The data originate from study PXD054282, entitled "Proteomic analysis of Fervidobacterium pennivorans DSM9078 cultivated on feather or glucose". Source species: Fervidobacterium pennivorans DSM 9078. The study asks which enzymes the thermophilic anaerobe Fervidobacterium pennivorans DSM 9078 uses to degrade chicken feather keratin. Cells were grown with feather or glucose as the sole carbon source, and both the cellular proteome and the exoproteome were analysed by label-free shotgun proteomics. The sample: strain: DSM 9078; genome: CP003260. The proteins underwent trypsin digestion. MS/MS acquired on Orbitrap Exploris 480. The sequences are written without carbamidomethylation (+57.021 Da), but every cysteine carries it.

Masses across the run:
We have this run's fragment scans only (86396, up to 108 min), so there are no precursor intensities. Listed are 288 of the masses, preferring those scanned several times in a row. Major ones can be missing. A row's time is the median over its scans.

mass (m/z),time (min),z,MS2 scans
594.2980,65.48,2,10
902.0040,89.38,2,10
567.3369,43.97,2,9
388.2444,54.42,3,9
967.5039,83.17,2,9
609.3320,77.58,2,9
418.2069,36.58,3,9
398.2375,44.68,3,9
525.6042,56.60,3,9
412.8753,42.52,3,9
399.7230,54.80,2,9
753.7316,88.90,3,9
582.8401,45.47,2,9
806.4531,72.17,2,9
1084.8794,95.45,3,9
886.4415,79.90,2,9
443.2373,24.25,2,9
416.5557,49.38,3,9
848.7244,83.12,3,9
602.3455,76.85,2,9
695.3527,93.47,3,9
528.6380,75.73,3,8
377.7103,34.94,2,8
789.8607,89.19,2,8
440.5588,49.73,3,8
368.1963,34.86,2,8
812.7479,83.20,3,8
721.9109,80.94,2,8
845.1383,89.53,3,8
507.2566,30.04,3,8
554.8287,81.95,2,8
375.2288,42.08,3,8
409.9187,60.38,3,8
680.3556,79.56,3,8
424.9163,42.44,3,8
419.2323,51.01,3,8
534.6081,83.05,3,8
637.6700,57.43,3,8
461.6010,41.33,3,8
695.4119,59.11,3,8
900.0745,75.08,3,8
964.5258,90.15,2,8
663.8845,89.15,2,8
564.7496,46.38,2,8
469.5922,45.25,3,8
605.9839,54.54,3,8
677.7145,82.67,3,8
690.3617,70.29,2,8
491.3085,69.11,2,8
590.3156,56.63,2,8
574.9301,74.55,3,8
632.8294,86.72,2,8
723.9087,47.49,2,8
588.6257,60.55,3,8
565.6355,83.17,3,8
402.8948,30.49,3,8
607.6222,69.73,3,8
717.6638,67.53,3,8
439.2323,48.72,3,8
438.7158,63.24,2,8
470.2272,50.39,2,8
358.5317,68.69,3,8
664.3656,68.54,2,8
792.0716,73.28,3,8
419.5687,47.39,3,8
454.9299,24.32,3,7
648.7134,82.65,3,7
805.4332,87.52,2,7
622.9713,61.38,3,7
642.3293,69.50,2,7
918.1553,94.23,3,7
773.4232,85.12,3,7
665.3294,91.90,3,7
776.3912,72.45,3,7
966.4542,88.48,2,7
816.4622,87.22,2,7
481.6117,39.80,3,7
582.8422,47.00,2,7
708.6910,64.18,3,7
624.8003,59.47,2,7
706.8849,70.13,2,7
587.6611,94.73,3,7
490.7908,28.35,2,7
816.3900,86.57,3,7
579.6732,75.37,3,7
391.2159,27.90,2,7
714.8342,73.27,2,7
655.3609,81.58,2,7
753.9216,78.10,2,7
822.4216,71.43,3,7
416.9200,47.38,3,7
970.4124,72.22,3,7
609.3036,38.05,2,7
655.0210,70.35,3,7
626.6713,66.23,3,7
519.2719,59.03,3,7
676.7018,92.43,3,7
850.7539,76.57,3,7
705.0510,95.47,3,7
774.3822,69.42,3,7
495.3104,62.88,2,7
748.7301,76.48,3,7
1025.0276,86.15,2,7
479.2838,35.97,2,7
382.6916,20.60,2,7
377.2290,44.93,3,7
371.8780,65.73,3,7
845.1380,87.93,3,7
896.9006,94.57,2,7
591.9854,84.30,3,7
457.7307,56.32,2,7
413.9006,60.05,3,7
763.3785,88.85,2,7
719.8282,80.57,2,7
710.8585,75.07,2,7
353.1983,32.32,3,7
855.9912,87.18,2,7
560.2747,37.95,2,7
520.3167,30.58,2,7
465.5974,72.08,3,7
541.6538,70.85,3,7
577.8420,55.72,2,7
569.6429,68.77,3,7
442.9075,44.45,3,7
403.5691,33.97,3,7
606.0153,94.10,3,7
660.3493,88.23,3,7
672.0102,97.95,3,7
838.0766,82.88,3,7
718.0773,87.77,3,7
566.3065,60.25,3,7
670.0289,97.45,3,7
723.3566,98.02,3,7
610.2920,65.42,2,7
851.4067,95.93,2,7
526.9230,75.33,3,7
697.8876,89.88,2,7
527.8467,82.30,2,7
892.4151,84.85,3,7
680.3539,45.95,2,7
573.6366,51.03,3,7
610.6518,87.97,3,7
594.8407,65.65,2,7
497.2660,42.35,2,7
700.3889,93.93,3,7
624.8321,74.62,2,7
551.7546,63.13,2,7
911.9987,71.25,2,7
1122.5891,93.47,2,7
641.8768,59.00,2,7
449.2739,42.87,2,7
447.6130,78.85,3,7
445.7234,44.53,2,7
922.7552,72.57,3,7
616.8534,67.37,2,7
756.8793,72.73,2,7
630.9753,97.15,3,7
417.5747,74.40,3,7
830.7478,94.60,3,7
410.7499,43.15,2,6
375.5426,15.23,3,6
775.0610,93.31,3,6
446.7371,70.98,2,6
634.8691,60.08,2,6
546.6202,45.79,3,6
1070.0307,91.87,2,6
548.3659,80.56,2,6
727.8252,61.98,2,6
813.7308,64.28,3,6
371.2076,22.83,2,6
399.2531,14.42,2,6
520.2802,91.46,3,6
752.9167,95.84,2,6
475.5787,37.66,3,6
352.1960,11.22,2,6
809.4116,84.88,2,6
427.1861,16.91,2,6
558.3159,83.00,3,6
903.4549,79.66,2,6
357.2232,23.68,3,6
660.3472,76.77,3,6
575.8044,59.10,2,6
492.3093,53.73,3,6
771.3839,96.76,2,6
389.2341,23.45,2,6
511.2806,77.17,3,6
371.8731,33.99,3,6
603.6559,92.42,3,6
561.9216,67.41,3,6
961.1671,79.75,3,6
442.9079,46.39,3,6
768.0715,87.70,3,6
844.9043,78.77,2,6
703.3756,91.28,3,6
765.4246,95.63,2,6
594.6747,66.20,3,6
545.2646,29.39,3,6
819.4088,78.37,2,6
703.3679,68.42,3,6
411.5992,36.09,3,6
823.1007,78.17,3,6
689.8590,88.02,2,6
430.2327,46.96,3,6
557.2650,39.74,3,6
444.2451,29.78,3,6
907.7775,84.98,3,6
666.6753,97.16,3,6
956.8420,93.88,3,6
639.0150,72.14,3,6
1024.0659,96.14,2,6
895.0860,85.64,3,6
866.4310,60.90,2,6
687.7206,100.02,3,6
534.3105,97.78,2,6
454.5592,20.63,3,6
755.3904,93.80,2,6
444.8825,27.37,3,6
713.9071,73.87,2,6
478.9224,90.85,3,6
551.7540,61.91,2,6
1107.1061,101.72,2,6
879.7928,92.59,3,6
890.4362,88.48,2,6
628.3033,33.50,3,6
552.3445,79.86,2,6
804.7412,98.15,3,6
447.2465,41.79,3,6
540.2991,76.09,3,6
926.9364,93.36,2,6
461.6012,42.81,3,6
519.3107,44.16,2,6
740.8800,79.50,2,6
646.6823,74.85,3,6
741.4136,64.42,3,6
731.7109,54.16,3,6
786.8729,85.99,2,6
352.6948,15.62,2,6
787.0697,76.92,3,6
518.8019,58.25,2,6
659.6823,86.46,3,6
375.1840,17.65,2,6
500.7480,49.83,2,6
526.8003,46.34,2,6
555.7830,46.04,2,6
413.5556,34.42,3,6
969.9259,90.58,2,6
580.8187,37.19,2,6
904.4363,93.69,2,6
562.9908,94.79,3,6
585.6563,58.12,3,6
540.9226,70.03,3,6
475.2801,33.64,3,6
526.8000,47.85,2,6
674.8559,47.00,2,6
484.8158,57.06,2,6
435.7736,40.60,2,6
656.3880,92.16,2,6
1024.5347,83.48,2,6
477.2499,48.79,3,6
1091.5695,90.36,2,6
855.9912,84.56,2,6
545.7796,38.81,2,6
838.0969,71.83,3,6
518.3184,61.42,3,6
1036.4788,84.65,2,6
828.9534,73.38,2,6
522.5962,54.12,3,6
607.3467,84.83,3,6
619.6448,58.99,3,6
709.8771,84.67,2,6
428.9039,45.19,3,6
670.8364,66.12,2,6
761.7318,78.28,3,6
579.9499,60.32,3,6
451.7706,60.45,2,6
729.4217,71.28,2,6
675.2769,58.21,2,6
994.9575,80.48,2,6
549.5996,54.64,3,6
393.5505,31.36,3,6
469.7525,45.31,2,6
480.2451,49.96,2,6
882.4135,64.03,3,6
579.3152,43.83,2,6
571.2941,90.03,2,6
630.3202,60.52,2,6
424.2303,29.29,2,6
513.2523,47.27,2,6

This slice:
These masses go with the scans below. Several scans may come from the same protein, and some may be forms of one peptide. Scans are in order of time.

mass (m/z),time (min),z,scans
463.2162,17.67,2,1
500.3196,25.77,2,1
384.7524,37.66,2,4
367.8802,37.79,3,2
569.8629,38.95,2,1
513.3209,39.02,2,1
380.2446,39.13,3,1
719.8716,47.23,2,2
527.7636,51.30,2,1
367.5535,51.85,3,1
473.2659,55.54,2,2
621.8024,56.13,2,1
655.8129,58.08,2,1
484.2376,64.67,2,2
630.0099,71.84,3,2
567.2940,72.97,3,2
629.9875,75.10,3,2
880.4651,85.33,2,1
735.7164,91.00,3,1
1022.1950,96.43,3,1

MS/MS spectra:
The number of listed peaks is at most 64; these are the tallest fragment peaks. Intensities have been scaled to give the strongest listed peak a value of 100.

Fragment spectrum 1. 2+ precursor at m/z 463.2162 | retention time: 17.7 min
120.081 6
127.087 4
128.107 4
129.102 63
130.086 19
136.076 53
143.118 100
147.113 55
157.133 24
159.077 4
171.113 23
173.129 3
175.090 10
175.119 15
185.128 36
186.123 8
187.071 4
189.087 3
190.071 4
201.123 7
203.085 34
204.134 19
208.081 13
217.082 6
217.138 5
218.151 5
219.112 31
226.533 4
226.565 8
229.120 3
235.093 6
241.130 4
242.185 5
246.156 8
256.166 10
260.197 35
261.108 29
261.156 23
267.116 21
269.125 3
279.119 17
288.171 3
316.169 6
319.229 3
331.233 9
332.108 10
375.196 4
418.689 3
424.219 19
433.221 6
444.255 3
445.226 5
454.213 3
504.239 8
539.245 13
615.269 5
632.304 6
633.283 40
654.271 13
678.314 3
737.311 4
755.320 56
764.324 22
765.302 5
Annotated peaks: y1 (147.113) | y2 (204.134) | y3 (261.156) | y4 (424.219) | y5 (539.245) | y6 (654.271) | y7 (755.320) | b2 (171.113) | y1-H2O (129.102) | y1-NH3 (130.086) | y2-H2O (186.123) | y7-H2O (737.311) | y8-H2O++ (418.689) | a2 (143.118) | precursor-H2O++ (454.213) | int VT-CO (173.129) | int TD-CO (189.087) | int VT (201.123) | int TD (217.082) | int TDD (332.108) | imm Y (136.076)
Interpretation: AVTDDYGGK
Assignment confidence: very strong, 99%
Source protein: Chloramphenicol acetyltransferase (Ferpe_1105, H9UCG6)

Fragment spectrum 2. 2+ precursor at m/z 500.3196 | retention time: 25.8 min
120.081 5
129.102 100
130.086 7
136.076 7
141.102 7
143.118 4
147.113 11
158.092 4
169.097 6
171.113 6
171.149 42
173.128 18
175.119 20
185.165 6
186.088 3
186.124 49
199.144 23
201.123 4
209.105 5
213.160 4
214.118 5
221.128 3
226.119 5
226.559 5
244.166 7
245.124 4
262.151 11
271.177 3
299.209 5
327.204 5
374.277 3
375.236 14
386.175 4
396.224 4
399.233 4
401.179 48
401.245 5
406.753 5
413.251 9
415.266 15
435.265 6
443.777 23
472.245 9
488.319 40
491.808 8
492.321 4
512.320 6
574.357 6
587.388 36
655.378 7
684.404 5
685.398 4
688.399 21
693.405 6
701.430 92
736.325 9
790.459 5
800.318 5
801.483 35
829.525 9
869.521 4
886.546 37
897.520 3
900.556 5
Annotated peaks: y1 (175.119) | y2 (262.151) | y3 (375.236) | y4 (488.319) | y5 (587.388) | y6 (701.430) | y7 (829.525) | y7++ (415.266) | y8 (886.546) | y8++ (443.777) | b2 (171.113) | b3 (299.209) | b4 (413.251) | b5 (512.320) | y1-NH3 (158.092) | y2-NH3 (245.124) | y6-NH3 (684.404) | y7-NH3++ (406.753) | y8-NH3 (869.521) | y8-NH3++ (435.265) | b4-NH3 (396.224) | a2 (143.118) | precursor-NH3++ (491.808) | int IS-CO (173.128) | int VL-CO (185.165) | int GK (186.124) | int IS (201.123) | int VL (213.160) | int NV (214.118) | int NVL (327.204) | int GKNV (399.233)
Interpretation: IGKNVLISR
Assignment confidence: very strong, 99%
Source protein: Chloramphenicol acetyltransferase (Ferpe_1105, H9UCG6)

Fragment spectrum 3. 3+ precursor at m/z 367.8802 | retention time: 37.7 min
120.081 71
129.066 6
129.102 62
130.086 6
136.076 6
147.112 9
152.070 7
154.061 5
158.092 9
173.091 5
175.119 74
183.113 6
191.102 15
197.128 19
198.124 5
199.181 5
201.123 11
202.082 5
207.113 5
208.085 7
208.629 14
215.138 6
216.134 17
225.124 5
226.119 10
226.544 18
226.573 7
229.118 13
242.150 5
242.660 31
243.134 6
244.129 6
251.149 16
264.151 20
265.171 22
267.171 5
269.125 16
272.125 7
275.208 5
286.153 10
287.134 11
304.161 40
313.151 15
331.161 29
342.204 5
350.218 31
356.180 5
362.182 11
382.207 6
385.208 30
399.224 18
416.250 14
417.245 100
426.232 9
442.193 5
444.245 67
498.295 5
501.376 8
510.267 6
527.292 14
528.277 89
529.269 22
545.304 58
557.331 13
Annotated peaks: y1 (175.119) | y2 (304.161) | y3 (417.245) | y4 (545.304) | b2 (216.134) | b3 (331.161) | b4 (444.245) | b5 (557.331) | y1-NH3 (158.092) | y2-H2O (286.153) | y2-NH3 (287.134) | y4-H2O (527.292) | y4-NH3 (528.277) | y4-H2O++ (264.151) | b2-H2O (198.124) | b3-H2O (313.151) | b4-H2O (426.232) | a4 (416.250) | int DL-CO (201.123) | int LE-CO (215.138) | int LE-H2O (225.124) | int DL (229.118) | int LQ (242.150) | int LE (243.134) | int KD (244.129) | int DLL (342.204)
Interpretation: SKDLLQLER
Assignment confidence: very strong, 99%
Source protein: Chloramphenicol acetyltransferase (Ferpe_1105, H9UCG6)

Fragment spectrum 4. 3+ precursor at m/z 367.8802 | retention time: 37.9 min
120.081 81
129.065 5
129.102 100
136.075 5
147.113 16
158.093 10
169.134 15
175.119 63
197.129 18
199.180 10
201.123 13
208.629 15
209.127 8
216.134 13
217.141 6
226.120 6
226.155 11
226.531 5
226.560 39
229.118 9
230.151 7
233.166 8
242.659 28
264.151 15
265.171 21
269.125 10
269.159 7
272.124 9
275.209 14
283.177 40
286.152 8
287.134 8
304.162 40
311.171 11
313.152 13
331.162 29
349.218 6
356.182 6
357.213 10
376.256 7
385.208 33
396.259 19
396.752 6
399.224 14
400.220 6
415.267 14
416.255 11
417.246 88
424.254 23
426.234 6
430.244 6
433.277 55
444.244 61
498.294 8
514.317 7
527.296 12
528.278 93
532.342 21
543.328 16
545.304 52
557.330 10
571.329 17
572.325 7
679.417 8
The same precursor as scan 3 and at about the same time. Recurring here: scan 3's b2, b3, b4, b5, y1, y2, y3 and y4.
Annotated peaks: y1 (175.119) | y2 (304.162) | y3 (417.246) | y3++ (209.127) | y4 (545.304) | b2 (216.134) | b3 (331.162) | b4 (444.244) | b5 (557.330) | y1-NH3 (158.093) | y2-H2O (286.152) | y2-NH3 (287.134) | y3-NH3 (400.220) | y4-H2O (527.296) | y4-NH3 (528.278) | y4-H2O++ (264.151) | b3-H2O (313.152) | b4-H2O (426.234) | int KDL (357.213)
Interpretation: SKDLLQLER
Assignment confidence: very strong, 99%
Source protein: Chloramphenicol acetyltransferase (Ferpe_1105, H9UCG6)

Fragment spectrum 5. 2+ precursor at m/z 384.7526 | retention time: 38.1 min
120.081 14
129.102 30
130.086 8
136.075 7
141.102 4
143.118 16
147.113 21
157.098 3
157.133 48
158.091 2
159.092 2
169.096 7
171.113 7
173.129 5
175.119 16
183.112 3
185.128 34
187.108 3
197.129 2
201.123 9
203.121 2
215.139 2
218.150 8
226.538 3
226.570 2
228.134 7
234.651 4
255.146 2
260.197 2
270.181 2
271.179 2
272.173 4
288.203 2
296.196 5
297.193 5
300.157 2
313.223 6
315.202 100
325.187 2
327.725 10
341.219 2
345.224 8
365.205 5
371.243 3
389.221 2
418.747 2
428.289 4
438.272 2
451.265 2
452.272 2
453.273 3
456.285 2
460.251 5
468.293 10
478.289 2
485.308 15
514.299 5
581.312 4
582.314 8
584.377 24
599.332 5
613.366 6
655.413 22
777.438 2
Annotated peaks: y1 (147.113) | y2 (218.150) | y3 (315.202) | y4 (428.289) | y5 (485.308) | y6 (584.377) | y7 (655.413) | b2 (185.128) | b4 (341.219) | y1-H2O (129.102) | y1-NH3 (130.086) | y2-NH3 (201.123) | y3-H2O (297.193) | a2 (157.133) | a4 (313.223) | int PA-CO (141.102) | int AV-CO (143.118) | int VG (157.098) | int PA (169.096) | int AV (171.113) | int AVG (228.134) | int VGI (270.181)
Interpretation: IAVGIPAK
Assignment confidence: very strong, 99%
Source protein: Chloramphenicol acetyltransferase (Ferpe_1105, H9UCG6)

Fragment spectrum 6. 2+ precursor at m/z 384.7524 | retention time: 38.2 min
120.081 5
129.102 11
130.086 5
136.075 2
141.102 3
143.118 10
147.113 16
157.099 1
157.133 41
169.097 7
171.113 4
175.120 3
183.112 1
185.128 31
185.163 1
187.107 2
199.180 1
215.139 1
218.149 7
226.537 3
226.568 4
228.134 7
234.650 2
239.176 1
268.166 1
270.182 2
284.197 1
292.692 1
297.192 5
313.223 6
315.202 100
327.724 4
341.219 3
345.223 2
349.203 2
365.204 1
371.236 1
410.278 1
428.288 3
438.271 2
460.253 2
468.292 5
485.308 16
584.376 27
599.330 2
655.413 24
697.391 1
The same precursor as scan 5 and at about the same time. The peaks in common include that scan's b4, y1, y2, y3, y4, y5, y6 and y7.
Annotated peaks: y1 (147.113) | y2 (218.149) | y3 (315.202) | y4 (428.288) | y5 (485.308) | y6 (584.376) | y6++ (292.692) | y7 (655.413) | b2 (185.128) | b3 (284.197) | b4 (341.219) | y1-H2O (129.102) | y1-NH3 (130.086) | y3-H2O (297.192) | y4-H2O (410.278) | a2 (157.133) | a4 (313.223) | int PA-CO (141.102) | int AV-CO (143.118) | int PA (169.097) | int AV (171.113) | int AVG (228.134) | int GIP (268.166) | int VGI (270.182)
Interpretation: IAVGIPAK
Assignment confidence: very strong, 99%
Source protein: Chloramphenicol acetyltransferase (Ferpe_1105, H9UCG6)

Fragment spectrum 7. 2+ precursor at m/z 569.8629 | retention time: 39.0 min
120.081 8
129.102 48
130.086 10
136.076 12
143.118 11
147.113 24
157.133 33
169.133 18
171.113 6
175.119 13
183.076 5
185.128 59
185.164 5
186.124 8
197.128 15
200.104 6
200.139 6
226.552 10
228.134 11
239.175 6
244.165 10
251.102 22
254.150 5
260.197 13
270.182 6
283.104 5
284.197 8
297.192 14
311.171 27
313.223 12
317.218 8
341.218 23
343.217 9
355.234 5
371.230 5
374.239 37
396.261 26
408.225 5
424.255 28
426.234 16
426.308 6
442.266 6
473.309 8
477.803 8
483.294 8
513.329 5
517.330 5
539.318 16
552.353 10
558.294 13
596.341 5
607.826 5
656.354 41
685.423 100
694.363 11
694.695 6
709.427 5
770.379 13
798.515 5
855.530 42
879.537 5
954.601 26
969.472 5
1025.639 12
Relative to scan 5, the neutral mass is about 370.22 Da heavier. Shared peaks include that scan's b2, b4 and y1. Shifted by that mass: that scan's y3 to 685.423 (y6 here), y4 to 798.515 (y7 here), y5 to 855.530 (y8 here), y6 to 954.601 (y9 here), y7 to 1025.639 (y10 here).
Annotated peaks: y1 (147.113) | y2 (260.197) | y4 (517.330) | y6 (685.423) | y6++ (343.217) | y7 (798.515) | y8 (855.530) | y9 (954.601) | y9++ (477.803) | y10 (1025.639) | b2 (185.128) | b3 (284.197) | b4 (341.218) | b9 (879.537) | y1-H2O (129.102) | y1-NH3 (130.086) | y3-H2O (371.230) | a2 (157.133) | a4 (313.223) | int AV-CO (143.118) | int AV (171.113) | int AK (200.139) | int AVG (228.134) | int VGI (270.182) | int PAK (297.192) | int PAKE (426.234) | int AKEI (442.266) | int PAKEI (539.318)
Interpretation: IAVGIPAKEIK
Assignment confidence: very strong, 99%
Source protein: Chloramphenicol acetyltransferase (Ferpe_1105, H9UCG6)

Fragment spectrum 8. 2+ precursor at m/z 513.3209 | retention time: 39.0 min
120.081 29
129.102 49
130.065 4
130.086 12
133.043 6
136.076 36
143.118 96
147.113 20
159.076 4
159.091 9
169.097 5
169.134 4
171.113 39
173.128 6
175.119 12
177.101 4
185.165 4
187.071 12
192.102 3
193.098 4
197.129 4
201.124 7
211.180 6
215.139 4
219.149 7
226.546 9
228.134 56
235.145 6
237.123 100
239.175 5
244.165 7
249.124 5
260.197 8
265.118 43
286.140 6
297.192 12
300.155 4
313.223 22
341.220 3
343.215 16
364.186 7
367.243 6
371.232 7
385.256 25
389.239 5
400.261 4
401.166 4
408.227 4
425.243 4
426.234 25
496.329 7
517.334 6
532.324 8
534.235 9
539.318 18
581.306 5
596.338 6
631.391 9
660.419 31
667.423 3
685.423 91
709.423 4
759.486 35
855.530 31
Compared with scan 7, this peptide measures about 113.08 Da lighter. Shared peaks include scan 7's y1, y2, y4, y6, y6++ and y8. Moved by the same mass: scan 7's b3 to 171.113 (b2 here), b4 to 228.134 (b3 here).
Annotated peaks: y1 (147.113) | y2 (260.197) | y3 (389.239) | y4 (517.334) | y6 (685.423) | y6++ (343.215) | y8 (855.530) | b2 (171.113) | b3 (228.134) | b4 (341.220) | y1-H2O (129.102) | y1-NH3 (130.086) | y3-H2O (371.232) | a2 (143.118) | a4 (313.223) | int PAK (297.192) | int PAKE (426.234) | int PAKEI (539.318)
Interpretation: AVGIPAKEIK
Assignment confidence: very strong, 99%
Source protein: Chloramphenicol acetyltransferase (Ferpe_1105, H9UCG6)

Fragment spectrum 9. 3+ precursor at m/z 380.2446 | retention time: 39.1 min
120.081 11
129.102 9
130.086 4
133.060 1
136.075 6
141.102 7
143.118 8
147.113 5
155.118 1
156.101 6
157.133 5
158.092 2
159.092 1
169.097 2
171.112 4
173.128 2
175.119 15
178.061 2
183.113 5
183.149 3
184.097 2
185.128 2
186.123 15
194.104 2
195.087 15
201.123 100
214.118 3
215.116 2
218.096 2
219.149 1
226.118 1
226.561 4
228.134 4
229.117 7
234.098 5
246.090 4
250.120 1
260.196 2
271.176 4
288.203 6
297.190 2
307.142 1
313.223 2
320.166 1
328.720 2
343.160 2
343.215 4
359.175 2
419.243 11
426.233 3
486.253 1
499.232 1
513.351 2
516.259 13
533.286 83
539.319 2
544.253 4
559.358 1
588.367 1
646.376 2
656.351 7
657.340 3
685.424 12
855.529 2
The same neutral mass as scan 7, at another charge and at about the same time. The peaks in common include scan 7's b2, y1, y2, y6, y6++ and y8.
Annotated peaks: y1 (147.113) | y2 (260.196) | y5 (588.367) | y6 (685.424) | y6++ (343.215) | y8 (855.529) | b2 (185.128) | y1-H2O (129.102) | y1-NH3 (130.086) | a2 (157.133)
Interpretation: IAVGIPAKEIK
Assignment confidence: strong, 90%
Source protein: Chloramphenicol acetyltransferase (Ferpe_1105, H9UCG6)

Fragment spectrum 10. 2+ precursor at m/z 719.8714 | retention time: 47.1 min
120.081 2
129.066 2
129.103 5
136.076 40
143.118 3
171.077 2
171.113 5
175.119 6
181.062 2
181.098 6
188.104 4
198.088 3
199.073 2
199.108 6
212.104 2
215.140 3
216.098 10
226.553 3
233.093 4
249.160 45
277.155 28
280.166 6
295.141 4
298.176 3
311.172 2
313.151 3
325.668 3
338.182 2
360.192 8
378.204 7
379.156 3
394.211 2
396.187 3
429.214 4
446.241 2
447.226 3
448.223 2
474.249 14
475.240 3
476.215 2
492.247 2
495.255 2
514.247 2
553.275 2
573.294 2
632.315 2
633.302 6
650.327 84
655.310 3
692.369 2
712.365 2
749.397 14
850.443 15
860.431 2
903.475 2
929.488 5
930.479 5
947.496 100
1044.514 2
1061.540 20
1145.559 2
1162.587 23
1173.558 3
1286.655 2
Annotated peaks: y1 (175.119) | y2 (338.182) | y4 (553.275) | y5 (650.327) | y6 (749.397) | y7 (850.443) | y8 (947.496) | y8++ (474.249) | y9 (1061.540) | y10 (1162.587) | b2 (277.155) | b3 (378.204) | b4 (492.247) | y5-H2O (632.315) | y5-NH3 (633.302) | y8-H2O (929.488) | y8-NH3 (930.479) | y9-NH3 (1044.514) | y10-NH3 (1145.559) | b3-H2O (360.192) | a2 (249.160) | int PT-CO (171.113) | int PT-H2O (181.098) | int TN-CO (188.104) | int TN-H2O (198.088) | int PT (199.108) | int NP (212.104) | int LT (215.140) | int TN (216.098) | int PTV-H2O (280.166) | int TNP-H2O (295.141) | int PTV (298.176) | int TNP (313.151) | int PSQY (476.215) | imm Y (136.076)
Interpretation: YLTNPTVPSQYR
Assignment confidence: very strong, 99%
Source protein: Chloramphenicol acetyltransferase (Ferpe_1105, H9UCG6)

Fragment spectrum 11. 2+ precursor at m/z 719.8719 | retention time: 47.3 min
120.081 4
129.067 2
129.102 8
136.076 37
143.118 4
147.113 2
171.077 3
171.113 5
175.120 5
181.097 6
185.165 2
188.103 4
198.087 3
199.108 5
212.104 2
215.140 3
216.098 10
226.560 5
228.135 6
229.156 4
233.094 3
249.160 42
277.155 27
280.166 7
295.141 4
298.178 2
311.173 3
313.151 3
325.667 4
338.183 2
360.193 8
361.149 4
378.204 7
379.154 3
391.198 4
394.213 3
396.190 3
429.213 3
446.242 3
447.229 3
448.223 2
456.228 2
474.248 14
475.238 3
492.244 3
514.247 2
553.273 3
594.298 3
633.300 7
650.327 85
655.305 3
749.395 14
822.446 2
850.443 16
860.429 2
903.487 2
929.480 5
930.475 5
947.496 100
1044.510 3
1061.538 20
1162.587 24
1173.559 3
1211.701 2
The same precursor as scan 10 and at about the same time. Recurring here: that scan's y4, y5, y6, y7, y8, y8++, y9 and y10.
Annotated peaks: y1 (175.120) | y2 (338.183) | y4 (553.273) | y5 (650.327) | y6 (749.395) | y7 (850.443) | y8 (947.496) | y8++ (474.248) | y9 (1061.538) | y10 (1162.587) | b2 (277.155) | b3 (378.204) | b4 (492.244) | y5-NH3 (633.300) | y8-H2O (929.480) | y8-NH3 (930.475) | y9-NH3 (1044.510) | b3-H2O (360.193) | a2 (249.160) | int PT-CO (171.113) | int PT-H2O (181.097) | int TN-CO (188.103) | int TN-H2O (198.087) | int PT (199.108) | int NP (212.104) | int LT (215.140) | int TN (216.098) | int PTV-H2O (280.166) | int TNP-H2O (295.141) | int PTV (298.178) | int TNP (313.151) | imm Y (136.076)
Interpretation: YLTNPTVPSQYR
Assignment confidence: very strong, 99%
Source protein: Chloramphenicol acetyltransferase (Ferpe_1105, H9UCG6)

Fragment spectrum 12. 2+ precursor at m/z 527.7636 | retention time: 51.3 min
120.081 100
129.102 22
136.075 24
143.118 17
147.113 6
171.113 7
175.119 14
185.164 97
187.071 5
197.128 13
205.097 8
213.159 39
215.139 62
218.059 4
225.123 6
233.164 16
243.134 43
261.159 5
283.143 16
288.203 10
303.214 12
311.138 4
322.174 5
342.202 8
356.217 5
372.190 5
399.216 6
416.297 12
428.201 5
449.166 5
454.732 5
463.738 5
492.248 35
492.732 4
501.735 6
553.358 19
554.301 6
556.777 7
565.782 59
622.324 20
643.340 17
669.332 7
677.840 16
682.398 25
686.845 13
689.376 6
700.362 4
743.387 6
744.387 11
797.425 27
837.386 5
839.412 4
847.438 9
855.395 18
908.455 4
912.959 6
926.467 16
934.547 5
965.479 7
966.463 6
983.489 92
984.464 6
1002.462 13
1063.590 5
Annotated peaks: y1 (175.119) | y2 (288.203) | y5 (643.340) | y5++ (322.174) | y6 (744.387) | b2 (311.138) | a2 (283.143) | imm F (120.081) | imm Y (136.075)
Interpretation: FYTPEELR
Assignment confidence: very weak, 35%
Source protein: Chloramphenicol acetyltransferase (Ferpe_1105, H9UCG6), if the peptide is right

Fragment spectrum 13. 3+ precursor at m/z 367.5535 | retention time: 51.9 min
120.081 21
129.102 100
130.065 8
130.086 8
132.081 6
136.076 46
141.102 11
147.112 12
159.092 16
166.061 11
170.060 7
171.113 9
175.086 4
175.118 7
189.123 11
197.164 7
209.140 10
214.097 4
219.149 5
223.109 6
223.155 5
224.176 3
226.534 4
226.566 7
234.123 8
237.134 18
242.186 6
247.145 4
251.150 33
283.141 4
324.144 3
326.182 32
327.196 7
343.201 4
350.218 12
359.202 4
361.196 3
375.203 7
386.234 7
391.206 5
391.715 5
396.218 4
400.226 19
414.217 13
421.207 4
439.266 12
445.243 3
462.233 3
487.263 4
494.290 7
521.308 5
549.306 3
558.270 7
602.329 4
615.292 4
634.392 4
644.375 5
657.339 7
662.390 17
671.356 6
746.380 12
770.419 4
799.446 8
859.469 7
Annotated peaks: y2 (189.123) | y3 (326.182) | y4 (439.266) | y5 (602.329) | y7 (746.380) | y8 (859.469) | b2 (242.186) | b6 (662.390) | y2-H2O (171.113) | y6-H2O (671.356) | b2-H2O (224.176) | b6-H2O (644.375) | a6 (634.392) | int IHV (350.218) | int LGSY (421.207) | imm Y (136.076)
Interpretation: IKLGSYIHVA
Assignment confidence: very strong, 99%
Source protein: Chloramphenicol acetyltransferase (Ferpe_1105, H9UCG6)

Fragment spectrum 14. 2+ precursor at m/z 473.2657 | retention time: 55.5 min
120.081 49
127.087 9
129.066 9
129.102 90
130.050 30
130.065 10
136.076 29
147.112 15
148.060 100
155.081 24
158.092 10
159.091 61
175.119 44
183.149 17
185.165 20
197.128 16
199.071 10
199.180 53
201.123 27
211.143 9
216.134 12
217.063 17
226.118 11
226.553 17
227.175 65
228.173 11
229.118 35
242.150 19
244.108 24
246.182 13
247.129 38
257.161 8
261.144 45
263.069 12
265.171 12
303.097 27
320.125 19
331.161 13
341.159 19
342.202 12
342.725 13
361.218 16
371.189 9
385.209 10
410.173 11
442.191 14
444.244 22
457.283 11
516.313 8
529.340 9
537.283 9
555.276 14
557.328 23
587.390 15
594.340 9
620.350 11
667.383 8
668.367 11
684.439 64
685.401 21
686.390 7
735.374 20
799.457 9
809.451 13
Relative to scan 3, the neutral mass is about 156.10 Da lighter. Recurring here: that scan's b2, b3, b4 and b5. Moved by the same mass: scan 3's y2 to 148.060 (y1 here), y3 to 261.144 (y2 here).
Annotated peaks: y1 (148.060) | y2 (261.144) | b2 (216.134) | b3 (331.161) | b4 (444.244) | b5 (557.328) | y1-H2O (130.050) | y3-H2O (371.189) | b6-H2O (667.383) | b6-NH3 (668.367) | int DLL (342.202)
Interpretation: SKDLLQLE
Assignment confidence: very strong, 99%
Source protein: Chloramphenicol acetyltransferase (Ferpe_1105, H9UCG6)

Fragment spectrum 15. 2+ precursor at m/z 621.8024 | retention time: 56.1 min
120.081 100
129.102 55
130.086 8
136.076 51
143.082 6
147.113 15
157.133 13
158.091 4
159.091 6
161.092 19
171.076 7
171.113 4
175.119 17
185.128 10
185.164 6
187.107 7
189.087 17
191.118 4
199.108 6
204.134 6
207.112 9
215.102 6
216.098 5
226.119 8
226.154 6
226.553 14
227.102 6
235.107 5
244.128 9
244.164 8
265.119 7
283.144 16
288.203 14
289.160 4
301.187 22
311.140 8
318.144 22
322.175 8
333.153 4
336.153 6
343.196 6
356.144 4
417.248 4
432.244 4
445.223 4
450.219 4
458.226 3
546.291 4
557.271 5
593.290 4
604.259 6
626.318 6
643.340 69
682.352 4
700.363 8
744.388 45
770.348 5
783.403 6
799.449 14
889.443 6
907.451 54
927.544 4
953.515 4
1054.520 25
Annotated peaks: y1 (175.119) | y2 (288.203) | y3 (417.248) | y4 (546.291) | y5 (643.340) | y5++ (322.175) | y6 (744.388) | y7 (907.451) | y8 (1054.520) | b2 (189.087) | b3 (336.153) | y1-NH3 (158.091) | y5-NH3 (626.318) | y7-H2O (889.443) | y7-H2O++ (445.223) | b2-H2O (171.076) | b3-H2O (318.144) | a2 (161.092) | int TP-CO (171.113) | int TP (199.108) | int SF-CO (207.112) | int PE (227.102) | int SF (235.107) | int YT (265.119) | int FY-CO (283.144) | int FY (311.140) | int PEE (356.144) | imm F (120.081) | imm Y (136.076)
Interpretation: TSFYTPEELR
Assignment confidence: very strong, 99%
Source protein: Chloramphenicol acetyltransferase (Ferpe_1105, H9UCG6)

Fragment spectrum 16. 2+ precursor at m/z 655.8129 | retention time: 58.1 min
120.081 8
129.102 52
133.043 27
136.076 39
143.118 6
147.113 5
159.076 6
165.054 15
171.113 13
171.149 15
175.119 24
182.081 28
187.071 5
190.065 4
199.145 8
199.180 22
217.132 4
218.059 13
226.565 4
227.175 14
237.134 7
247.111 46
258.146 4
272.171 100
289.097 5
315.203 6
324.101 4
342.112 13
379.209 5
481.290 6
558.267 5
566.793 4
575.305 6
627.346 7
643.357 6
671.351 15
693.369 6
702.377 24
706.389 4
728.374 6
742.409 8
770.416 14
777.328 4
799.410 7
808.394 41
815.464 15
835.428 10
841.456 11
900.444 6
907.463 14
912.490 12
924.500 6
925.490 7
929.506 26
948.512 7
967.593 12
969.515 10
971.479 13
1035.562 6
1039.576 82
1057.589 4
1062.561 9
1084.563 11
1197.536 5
Annotated peaks: y1 (182.081) | y2 (342.112) | y7 (777.328) | y11 (1197.536) | b2 (171.113) | b3 (258.146) | b6 (671.351) | b7 (770.416) | b8 (841.456) | b9 (912.490) | b10 (969.515) | y2-H2O (324.101) | a2 (143.118) | a6 (643.357) | imm C(cam) (133.043) | imm Y (136.076)
Interpretation: LGSYIHVAAGCY
Assignment confidence: very strong, 99%
Source protein: Chloramphenicol acetyltransferase (Ferpe_1105, H9UCG6)

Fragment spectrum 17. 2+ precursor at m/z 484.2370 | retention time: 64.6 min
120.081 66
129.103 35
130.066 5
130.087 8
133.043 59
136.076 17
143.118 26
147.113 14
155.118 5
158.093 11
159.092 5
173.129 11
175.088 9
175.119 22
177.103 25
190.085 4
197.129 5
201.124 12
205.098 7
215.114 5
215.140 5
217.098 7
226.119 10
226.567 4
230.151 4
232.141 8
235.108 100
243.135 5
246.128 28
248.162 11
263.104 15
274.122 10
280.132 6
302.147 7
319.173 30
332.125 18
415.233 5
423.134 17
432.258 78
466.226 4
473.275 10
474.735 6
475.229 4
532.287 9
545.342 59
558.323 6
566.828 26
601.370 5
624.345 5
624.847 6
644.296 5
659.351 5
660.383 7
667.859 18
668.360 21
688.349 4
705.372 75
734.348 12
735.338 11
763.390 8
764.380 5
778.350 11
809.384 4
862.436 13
Annotated peaks: y1 (175.119) | y2 (232.141) | y3 (319.173) | y4 (432.258) | y5 (545.342) | y6 (705.372) | b2 (263.104) | b3 (423.134) | y1-NH3 (158.093) | y2-NH3 (215.114) | y3-NH3 (302.147) | y4-NH3 (415.233) | y6-NH3 (688.349) | a2 (235.108) | precursor-H2O++ (475.229) | int LS-CO (173.129) | int LS (201.124) | int CI-CO (246.128) | int CI (274.122) | imm F (120.081) | imm C(cam) (133.043)
Interpretation: DFCILSGR
Assignment confidence: very strong, 99%
Source protein: Chloramphenicol acetyltransferase (Ferpe_1105, H9UCG6)

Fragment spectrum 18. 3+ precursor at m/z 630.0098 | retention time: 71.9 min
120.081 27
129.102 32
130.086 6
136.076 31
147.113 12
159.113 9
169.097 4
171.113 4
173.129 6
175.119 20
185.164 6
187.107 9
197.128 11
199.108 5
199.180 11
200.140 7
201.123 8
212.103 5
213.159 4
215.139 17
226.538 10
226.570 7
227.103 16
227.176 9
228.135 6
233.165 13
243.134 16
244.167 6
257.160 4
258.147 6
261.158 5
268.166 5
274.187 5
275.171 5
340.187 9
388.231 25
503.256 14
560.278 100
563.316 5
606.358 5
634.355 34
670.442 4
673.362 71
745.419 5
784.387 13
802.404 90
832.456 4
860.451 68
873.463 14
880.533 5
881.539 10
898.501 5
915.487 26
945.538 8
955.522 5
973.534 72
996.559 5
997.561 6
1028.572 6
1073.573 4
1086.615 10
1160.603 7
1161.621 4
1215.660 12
Annotated peaks: y1 (175.119) | y2 (274.187) | y3 (388.231) | y4 (503.256) | y5 (560.278) | y6 (673.362) | y7 (802.404) | y8 (915.487) | y9 (1028.572) | b2 (200.140) | b5 (563.316) | b6 (634.355) | b8 (860.451) | b9 (973.534) | b10 (1086.615) | b11 (1215.660) | y2-NH3 (257.160) | y7-H2O (784.387) | b9-H2O (955.522) | a6 (606.358) | a8 (832.456) | a9 (945.538) | int AP (169.097) | int IG (171.113) | int SI-CO (173.129) | int PE-CO (199.108) | int LI-CO (199.180) | int SI (201.123) | int EL-CO (215.139) | int PE (227.103) | int LI (227.176) | int EL (243.134) | int PEL (340.187) | imm Y (136.076)
Interpretation: KASIYAPELIEIGDNVR
Assignment confidence: very strong, 99%
Source protein: Chloramphenicol acetyltransferase (Ferpe_1105, H9UCG6)

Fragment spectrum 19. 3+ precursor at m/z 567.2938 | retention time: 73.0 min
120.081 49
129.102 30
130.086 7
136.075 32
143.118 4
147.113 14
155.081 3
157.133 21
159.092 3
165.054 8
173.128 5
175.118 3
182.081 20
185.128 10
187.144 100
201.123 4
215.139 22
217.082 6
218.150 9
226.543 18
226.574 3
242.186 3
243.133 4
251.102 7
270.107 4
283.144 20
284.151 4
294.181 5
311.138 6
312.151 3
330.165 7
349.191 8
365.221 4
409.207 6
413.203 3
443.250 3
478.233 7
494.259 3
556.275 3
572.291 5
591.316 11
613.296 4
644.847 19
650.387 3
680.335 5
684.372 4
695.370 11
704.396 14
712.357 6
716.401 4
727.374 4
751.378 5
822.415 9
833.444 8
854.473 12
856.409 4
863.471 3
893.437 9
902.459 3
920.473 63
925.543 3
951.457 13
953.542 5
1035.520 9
Annotated peaks: y1 (147.113) | y2 (218.150) | y3 (365.221) | y11++ (644.847) | y12++ (695.370) | b2 (311.138) | y1-H2O (129.102) | y1-NH3 (130.086) | y2-NH3 (201.123) | a2 (283.144) | imm F (120.081) | imm Y (136.075)
Interpretation: FYTPEELREIGFAK
Assignment confidence: strong, 85%
Source protein: Chloramphenicol acetyltransferase (Ferpe_1105, H9UCG6)

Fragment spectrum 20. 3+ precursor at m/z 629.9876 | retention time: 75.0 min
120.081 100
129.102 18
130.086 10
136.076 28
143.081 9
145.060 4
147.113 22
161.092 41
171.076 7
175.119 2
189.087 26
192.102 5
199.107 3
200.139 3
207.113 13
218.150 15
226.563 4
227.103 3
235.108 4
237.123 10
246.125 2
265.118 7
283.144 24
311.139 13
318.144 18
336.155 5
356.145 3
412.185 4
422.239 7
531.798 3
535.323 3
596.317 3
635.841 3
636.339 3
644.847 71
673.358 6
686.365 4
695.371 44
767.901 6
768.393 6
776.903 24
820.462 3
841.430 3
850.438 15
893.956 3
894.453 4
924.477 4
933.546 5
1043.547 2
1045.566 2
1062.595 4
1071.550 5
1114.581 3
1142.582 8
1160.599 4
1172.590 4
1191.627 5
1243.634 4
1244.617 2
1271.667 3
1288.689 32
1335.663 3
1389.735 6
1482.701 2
Compared with scan 19, the neutral mass is about 188.08 Da heavier. The peaks in common include that scan's y1, y2, y11++ and y12++.
Annotated peaks: y1 (147.113) | y2 (218.150) | y4 (422.239) | y5 (535.323) | y7 (820.462) | y8 (933.546) | y9 (1062.595) | y9++ (531.798) | y10 (1191.627) | y10++ (596.317) | y11 (1288.689) | y11++ (644.847) | y12 (1389.735) | y12++ (695.371) | y13++ (776.903) | y14++ (850.438) | y15++ (893.956) | b2 (189.087) | b3 (336.155) | y1-H2O (129.102) | y1-NH3 (130.086) | y2-H2O (200.139) | y9-NH3 (1045.566) | y11-NH3 (1271.667) | y11-H2O++ (635.841) | y11-NH3++ (636.339) | y12-H2O++ (686.365) | y13-H2O++ (767.901) | y13-NH3++ (768.393) | y14-H2O++ (841.430) | b2-H2O (171.076) | b3-H2O (318.144) | a2 (161.092) | int TP (199.107) | int SF-CO (207.113) | int PE (227.103) | int SF (235.108) | int YT-CO (237.123) | int YT (265.118) | int FY-CO (283.144) | int FY (311.139) | int PEE (356.145) | int FYT (412.185) | imm F (120.081) | imm Y (136.076) | y15++ isotope (894.453)
Interpretation: TSFYTPEELREIGFAK
Assignment confidence: very strong, 99%
Source protein: Chloramphenicol acetyltransferase (Ferpe_1105, H9UCG6)

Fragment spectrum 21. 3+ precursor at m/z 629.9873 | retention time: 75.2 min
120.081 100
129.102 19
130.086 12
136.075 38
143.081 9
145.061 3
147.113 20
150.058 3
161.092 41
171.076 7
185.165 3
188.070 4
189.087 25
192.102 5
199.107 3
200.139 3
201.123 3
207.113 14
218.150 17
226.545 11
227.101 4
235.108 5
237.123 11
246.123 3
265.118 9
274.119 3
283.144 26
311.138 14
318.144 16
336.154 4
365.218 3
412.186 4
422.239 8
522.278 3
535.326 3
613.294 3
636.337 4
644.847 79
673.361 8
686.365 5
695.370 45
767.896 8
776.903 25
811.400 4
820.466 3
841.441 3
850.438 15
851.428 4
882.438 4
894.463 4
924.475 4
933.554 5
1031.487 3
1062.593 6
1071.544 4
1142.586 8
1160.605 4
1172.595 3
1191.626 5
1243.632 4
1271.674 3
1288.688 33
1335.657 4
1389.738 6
Same precursor as scan 20 and at about the same time. Shared peaks include scan 20's y9, y10, y11, y11++, y12, y12++, y13++ and y14++.
Annotated peaks: y1 (147.113) | y2 (218.150) | y3 (365.218) | y4 (422.239) | y5 (535.326) | y7 (820.466) | y8 (933.554) | y9 (1062.593) | y10 (1191.626) | y11 (1288.688) | y11++ (644.847) | y12 (1389.738) | y12++ (695.370) | y13++ (776.903) | y14++ (850.438) | b2 (189.087) | b3 (336.154) | y1-H2O (129.102) | y1-NH3 (130.086) | y2-H2O (200.139) | y2-NH3 (201.123) | y11-NH3++ (636.337) | y12-H2O++ (686.365) | y13-H2O++ (767.896) | b2-H2O (171.076) | b3-H2O (318.144) | a2 (161.092) | int TP (199.107) | int SF-CO (207.113) | int PE (227.101) | int SF (235.108) | int YT-CO (237.123) | int YT (265.118) | int FY-CO (283.144) | int FY (311.138) | int FYT (412.186) | imm F (120.081) | imm Y (136.075)
Interpretation: TSFYTPEELREIGFAK
Assignment confidence: very strong, 99%
Source protein: Chloramphenicol acetyltransferase (Ferpe_1105, H9UCG6)

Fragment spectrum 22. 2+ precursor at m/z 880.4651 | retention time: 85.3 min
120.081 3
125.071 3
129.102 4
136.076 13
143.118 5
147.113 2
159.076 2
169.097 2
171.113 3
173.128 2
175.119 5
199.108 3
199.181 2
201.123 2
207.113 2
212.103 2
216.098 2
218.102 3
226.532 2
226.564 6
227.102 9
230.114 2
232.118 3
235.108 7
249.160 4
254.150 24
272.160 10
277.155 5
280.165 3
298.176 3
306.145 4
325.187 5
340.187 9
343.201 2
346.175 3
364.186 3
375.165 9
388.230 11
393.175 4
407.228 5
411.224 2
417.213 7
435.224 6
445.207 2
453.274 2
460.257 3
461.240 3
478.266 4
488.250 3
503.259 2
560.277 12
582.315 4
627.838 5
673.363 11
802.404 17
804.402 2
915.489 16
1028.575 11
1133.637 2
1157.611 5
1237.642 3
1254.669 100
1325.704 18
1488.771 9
Compared with scan 18, the neutral mass is about 128.09 Da lighter. The peaks in common include that scan's y1, y3, y4, y5, y6, y7, y8 and y9. Shifted by that mass: that scan's b5 to 435.224 (b4 here).
Annotated peaks: y1 (175.119) | y3 (388.230) | y4 (503.259) | y5 (560.277) | y6 (673.363) | y7 (802.404) | y8 (915.489) | y9 (1028.575) | y10 (1157.611) | y11 (1254.669) | y11++ (627.838) | y12 (1325.704) | y13 (1488.771) | b2 (159.076) | b3 (272.160) | b4 (435.224) | y11-NH3 (1237.642) | b3-H2O (254.150) | b4-H2O (417.213) | b5-H2O (488.250) | a4 (407.228) | int IG-CO (143.118) | int AP (169.097) | int IG (171.113) | int SI-CO (173.128) | int PE-CO (199.108) | int SI (201.123) | int YA-CO (207.113) | int PE (227.102) | int YA (235.108) | int IY-CO (249.160) | int IY (277.155) | int PEL (340.187) | int SIY-H2O (346.175) | int SIY (364.186) | int APEL (411.224) | int PELI (453.274) | int PELIE (582.315) | imm Y (136.076)
Interpretation: ASIYAPELIEIGDNVR
Assignment confidence: very strong, 99%
Source protein: Chloramphenicol acetyltransferase (Ferpe_1105, H9UCG6)

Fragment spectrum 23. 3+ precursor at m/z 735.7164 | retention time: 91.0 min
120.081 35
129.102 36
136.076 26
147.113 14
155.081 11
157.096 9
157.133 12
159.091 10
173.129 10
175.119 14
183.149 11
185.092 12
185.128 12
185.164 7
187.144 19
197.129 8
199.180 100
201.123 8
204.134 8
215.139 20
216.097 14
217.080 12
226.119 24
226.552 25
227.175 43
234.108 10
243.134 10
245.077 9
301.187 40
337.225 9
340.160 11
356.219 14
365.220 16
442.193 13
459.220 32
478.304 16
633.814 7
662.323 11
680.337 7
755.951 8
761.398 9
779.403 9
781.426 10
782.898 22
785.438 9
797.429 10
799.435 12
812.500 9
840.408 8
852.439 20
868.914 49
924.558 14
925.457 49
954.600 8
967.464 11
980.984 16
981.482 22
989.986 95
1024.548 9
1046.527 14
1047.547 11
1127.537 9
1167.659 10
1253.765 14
Annotated peaks: y1 (175.119) | y7 (852.439) | y8 (967.464) | y13++ (782.898) | y14++ (840.408) | y15++ (868.914) | y16++ (925.457) | y17++ (989.986) | y18++ (1046.527) | b2 (227.175) | b3 (356.219) | y17-H2O++ (980.984) | y17-NH3++ (981.482) | a2 (199.180) | int LS-CO (173.129) | int LS (201.123) | int IE-CO (215.139) | int IE (243.134) | imm F (120.081)
Interpretation: LIEIGDNVRIDDFCILSGR
Assignment confidence: very strong, 99%
Source protein: Chloramphenicol acetyltransferase (Ferpe_1105, H9UCG6)

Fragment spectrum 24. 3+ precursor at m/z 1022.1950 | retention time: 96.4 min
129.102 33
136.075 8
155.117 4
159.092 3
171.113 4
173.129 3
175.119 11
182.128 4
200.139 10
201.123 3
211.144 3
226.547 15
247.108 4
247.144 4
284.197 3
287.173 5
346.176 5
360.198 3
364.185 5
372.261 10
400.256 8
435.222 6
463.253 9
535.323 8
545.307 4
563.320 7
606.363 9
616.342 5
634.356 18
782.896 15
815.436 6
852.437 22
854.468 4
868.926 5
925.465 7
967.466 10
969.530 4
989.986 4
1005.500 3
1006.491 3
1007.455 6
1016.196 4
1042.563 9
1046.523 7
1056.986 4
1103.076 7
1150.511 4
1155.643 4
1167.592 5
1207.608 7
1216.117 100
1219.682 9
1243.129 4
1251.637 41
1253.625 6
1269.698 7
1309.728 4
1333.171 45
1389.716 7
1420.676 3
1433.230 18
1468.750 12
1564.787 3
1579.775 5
Compared with scan 23, the neutral mass is about 859.44 Da heavier. Shared peaks include that scan's y1, y7, y8, y13++, y15++, y16++, y17++ and y18++.
Annotated peaks: y1 (175.119) | y7 (852.437) | y8 (967.466) | y13 (1564.787) | y13++ (782.896) | y15++ (868.926) | y16++ (925.465) | y17++ (989.986) | y18++ (1046.523) | y19++ (1103.076) | y20++ (1167.592) | y21++ (1216.117) | y22++ (1251.637) | y23++ (1333.171) | y24++ (1389.716) | y25++ (1433.230) | y26++ (1468.750) | b2 (200.139) | b3 (287.173) | b4 (400.256) | b5 (563.320) | b6 (634.356) | y21-NH3++ (1207.608) | y22-NH3++ (1243.129) | b2-H2O (182.128) | b5-H2O (545.307) | b6-H2O (616.342) | a4 (372.261) | a5 (535.323) | a6 (606.363) | precursor-H2O+++ (1016.196) | int IG (171.113) | int SI-CO (173.129) | int SI (201.123) | int SIY-H2O (346.176) | int SIY (364.185) | int ASIY (435.222) | imm Y (136.075)
Interpretation: KASIYAPELIEIGDNVRIDDFCILSGR
Assignment confidence: very strong, 99%
Source protein: Chloramphenicol acetyltransferase (Ferpe_1105, H9UCG6)
Likely interfering peptide: LKEWVVVDPLSGGAGTSVNLNINEVIANR [z=3] - y3 (360.198) | y7 (815.436) | y9 (1042.563) | y10 (1155.643) | y11 (1269.698)

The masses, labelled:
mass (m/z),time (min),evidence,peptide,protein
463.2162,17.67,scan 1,AVTDDYGGK,Chloramphenicol acetyltransferase (H9UCG6)
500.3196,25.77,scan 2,IGKNVLISR,Chloramphenicol acetyltransferase (H9UCG6)
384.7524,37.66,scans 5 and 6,IAVGIPAK,Chloramphenicol acetyltransferase (H9UCG6)
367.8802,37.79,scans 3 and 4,SKDLLQLER,Chloramphenicol acetyltransferase (H9UCG6)
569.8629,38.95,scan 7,IAVGIPAKEIK,Chloramphenicol acetyltransferase (H9UCG6)
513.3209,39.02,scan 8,AVGIPAKEIK,Chloramphenicol acetyltransferase (H9UCG6)
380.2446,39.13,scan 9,IAVGIPAKEIK,Chloramphenicol acetyltransferase (H9UCG6)
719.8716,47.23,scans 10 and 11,YLTNPTVPSQYR,Chloramphenicol acetyltransferase (H9UCG6)
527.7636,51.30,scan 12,FYTPEELR (only a guess),"Chloramphenicol acetyltransferase (H9UCG6), if the peptide is right"
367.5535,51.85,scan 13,IKLGSYIHVA,Chloramphenicol acetyltransferase (H9UCG6)
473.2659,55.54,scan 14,SKDLLQLE,Chloramphenicol acetyltransferase (H9UCG6)
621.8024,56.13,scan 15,TSFYTPEELR,Chloramphenicol acetyltransferase (H9UCG6)
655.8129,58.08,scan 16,LGSYIHVAAGCY,Chloramphenicol acetyltransferase (H9UCG6)
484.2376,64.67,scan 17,DFCILSGR,Chloramphenicol acetyltransferase (H9UCG6)
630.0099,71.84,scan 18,KASIYAPELIEIGDNVR,Chloramphenicol acetyltransferase (H9UCG6)
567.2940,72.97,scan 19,FYTPEELREIGFAK,Chloramphenicol acetyltransferase (H9UCG6)
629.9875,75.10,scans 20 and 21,TSFYTPEELREIGFAK,Chloramphenicol acetyltransferase (H9UCG6)
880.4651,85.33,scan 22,ASIYAPELIEIGDNVR,Chloramphenicol acetyltransferase (H9UCG6)
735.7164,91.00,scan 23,LIEIGDNVRIDDFCILSGR,Chloramphenicol acetyltransferase (H9UCG6)
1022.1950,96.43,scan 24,KASIYAPELIEIGDNVRIDDFCILSGR,Chloramphenicol acetyltransferase (H9UCG6)

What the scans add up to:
- Scans 1, 2, 3, 4, 5, 6, 7, 8, 9, 10, 11, 13, 14, 15, 16, 17, 18, 19, 20, 21, 22, 23 and 24: 18 peptides of Chloramphenicol acetyltransferase (Ferpe_1105, H9UCG6). These scans cover residues 5-70, 94-114, 162-172 and 175-183 of its 192 residues. Scan 12 may belong here too.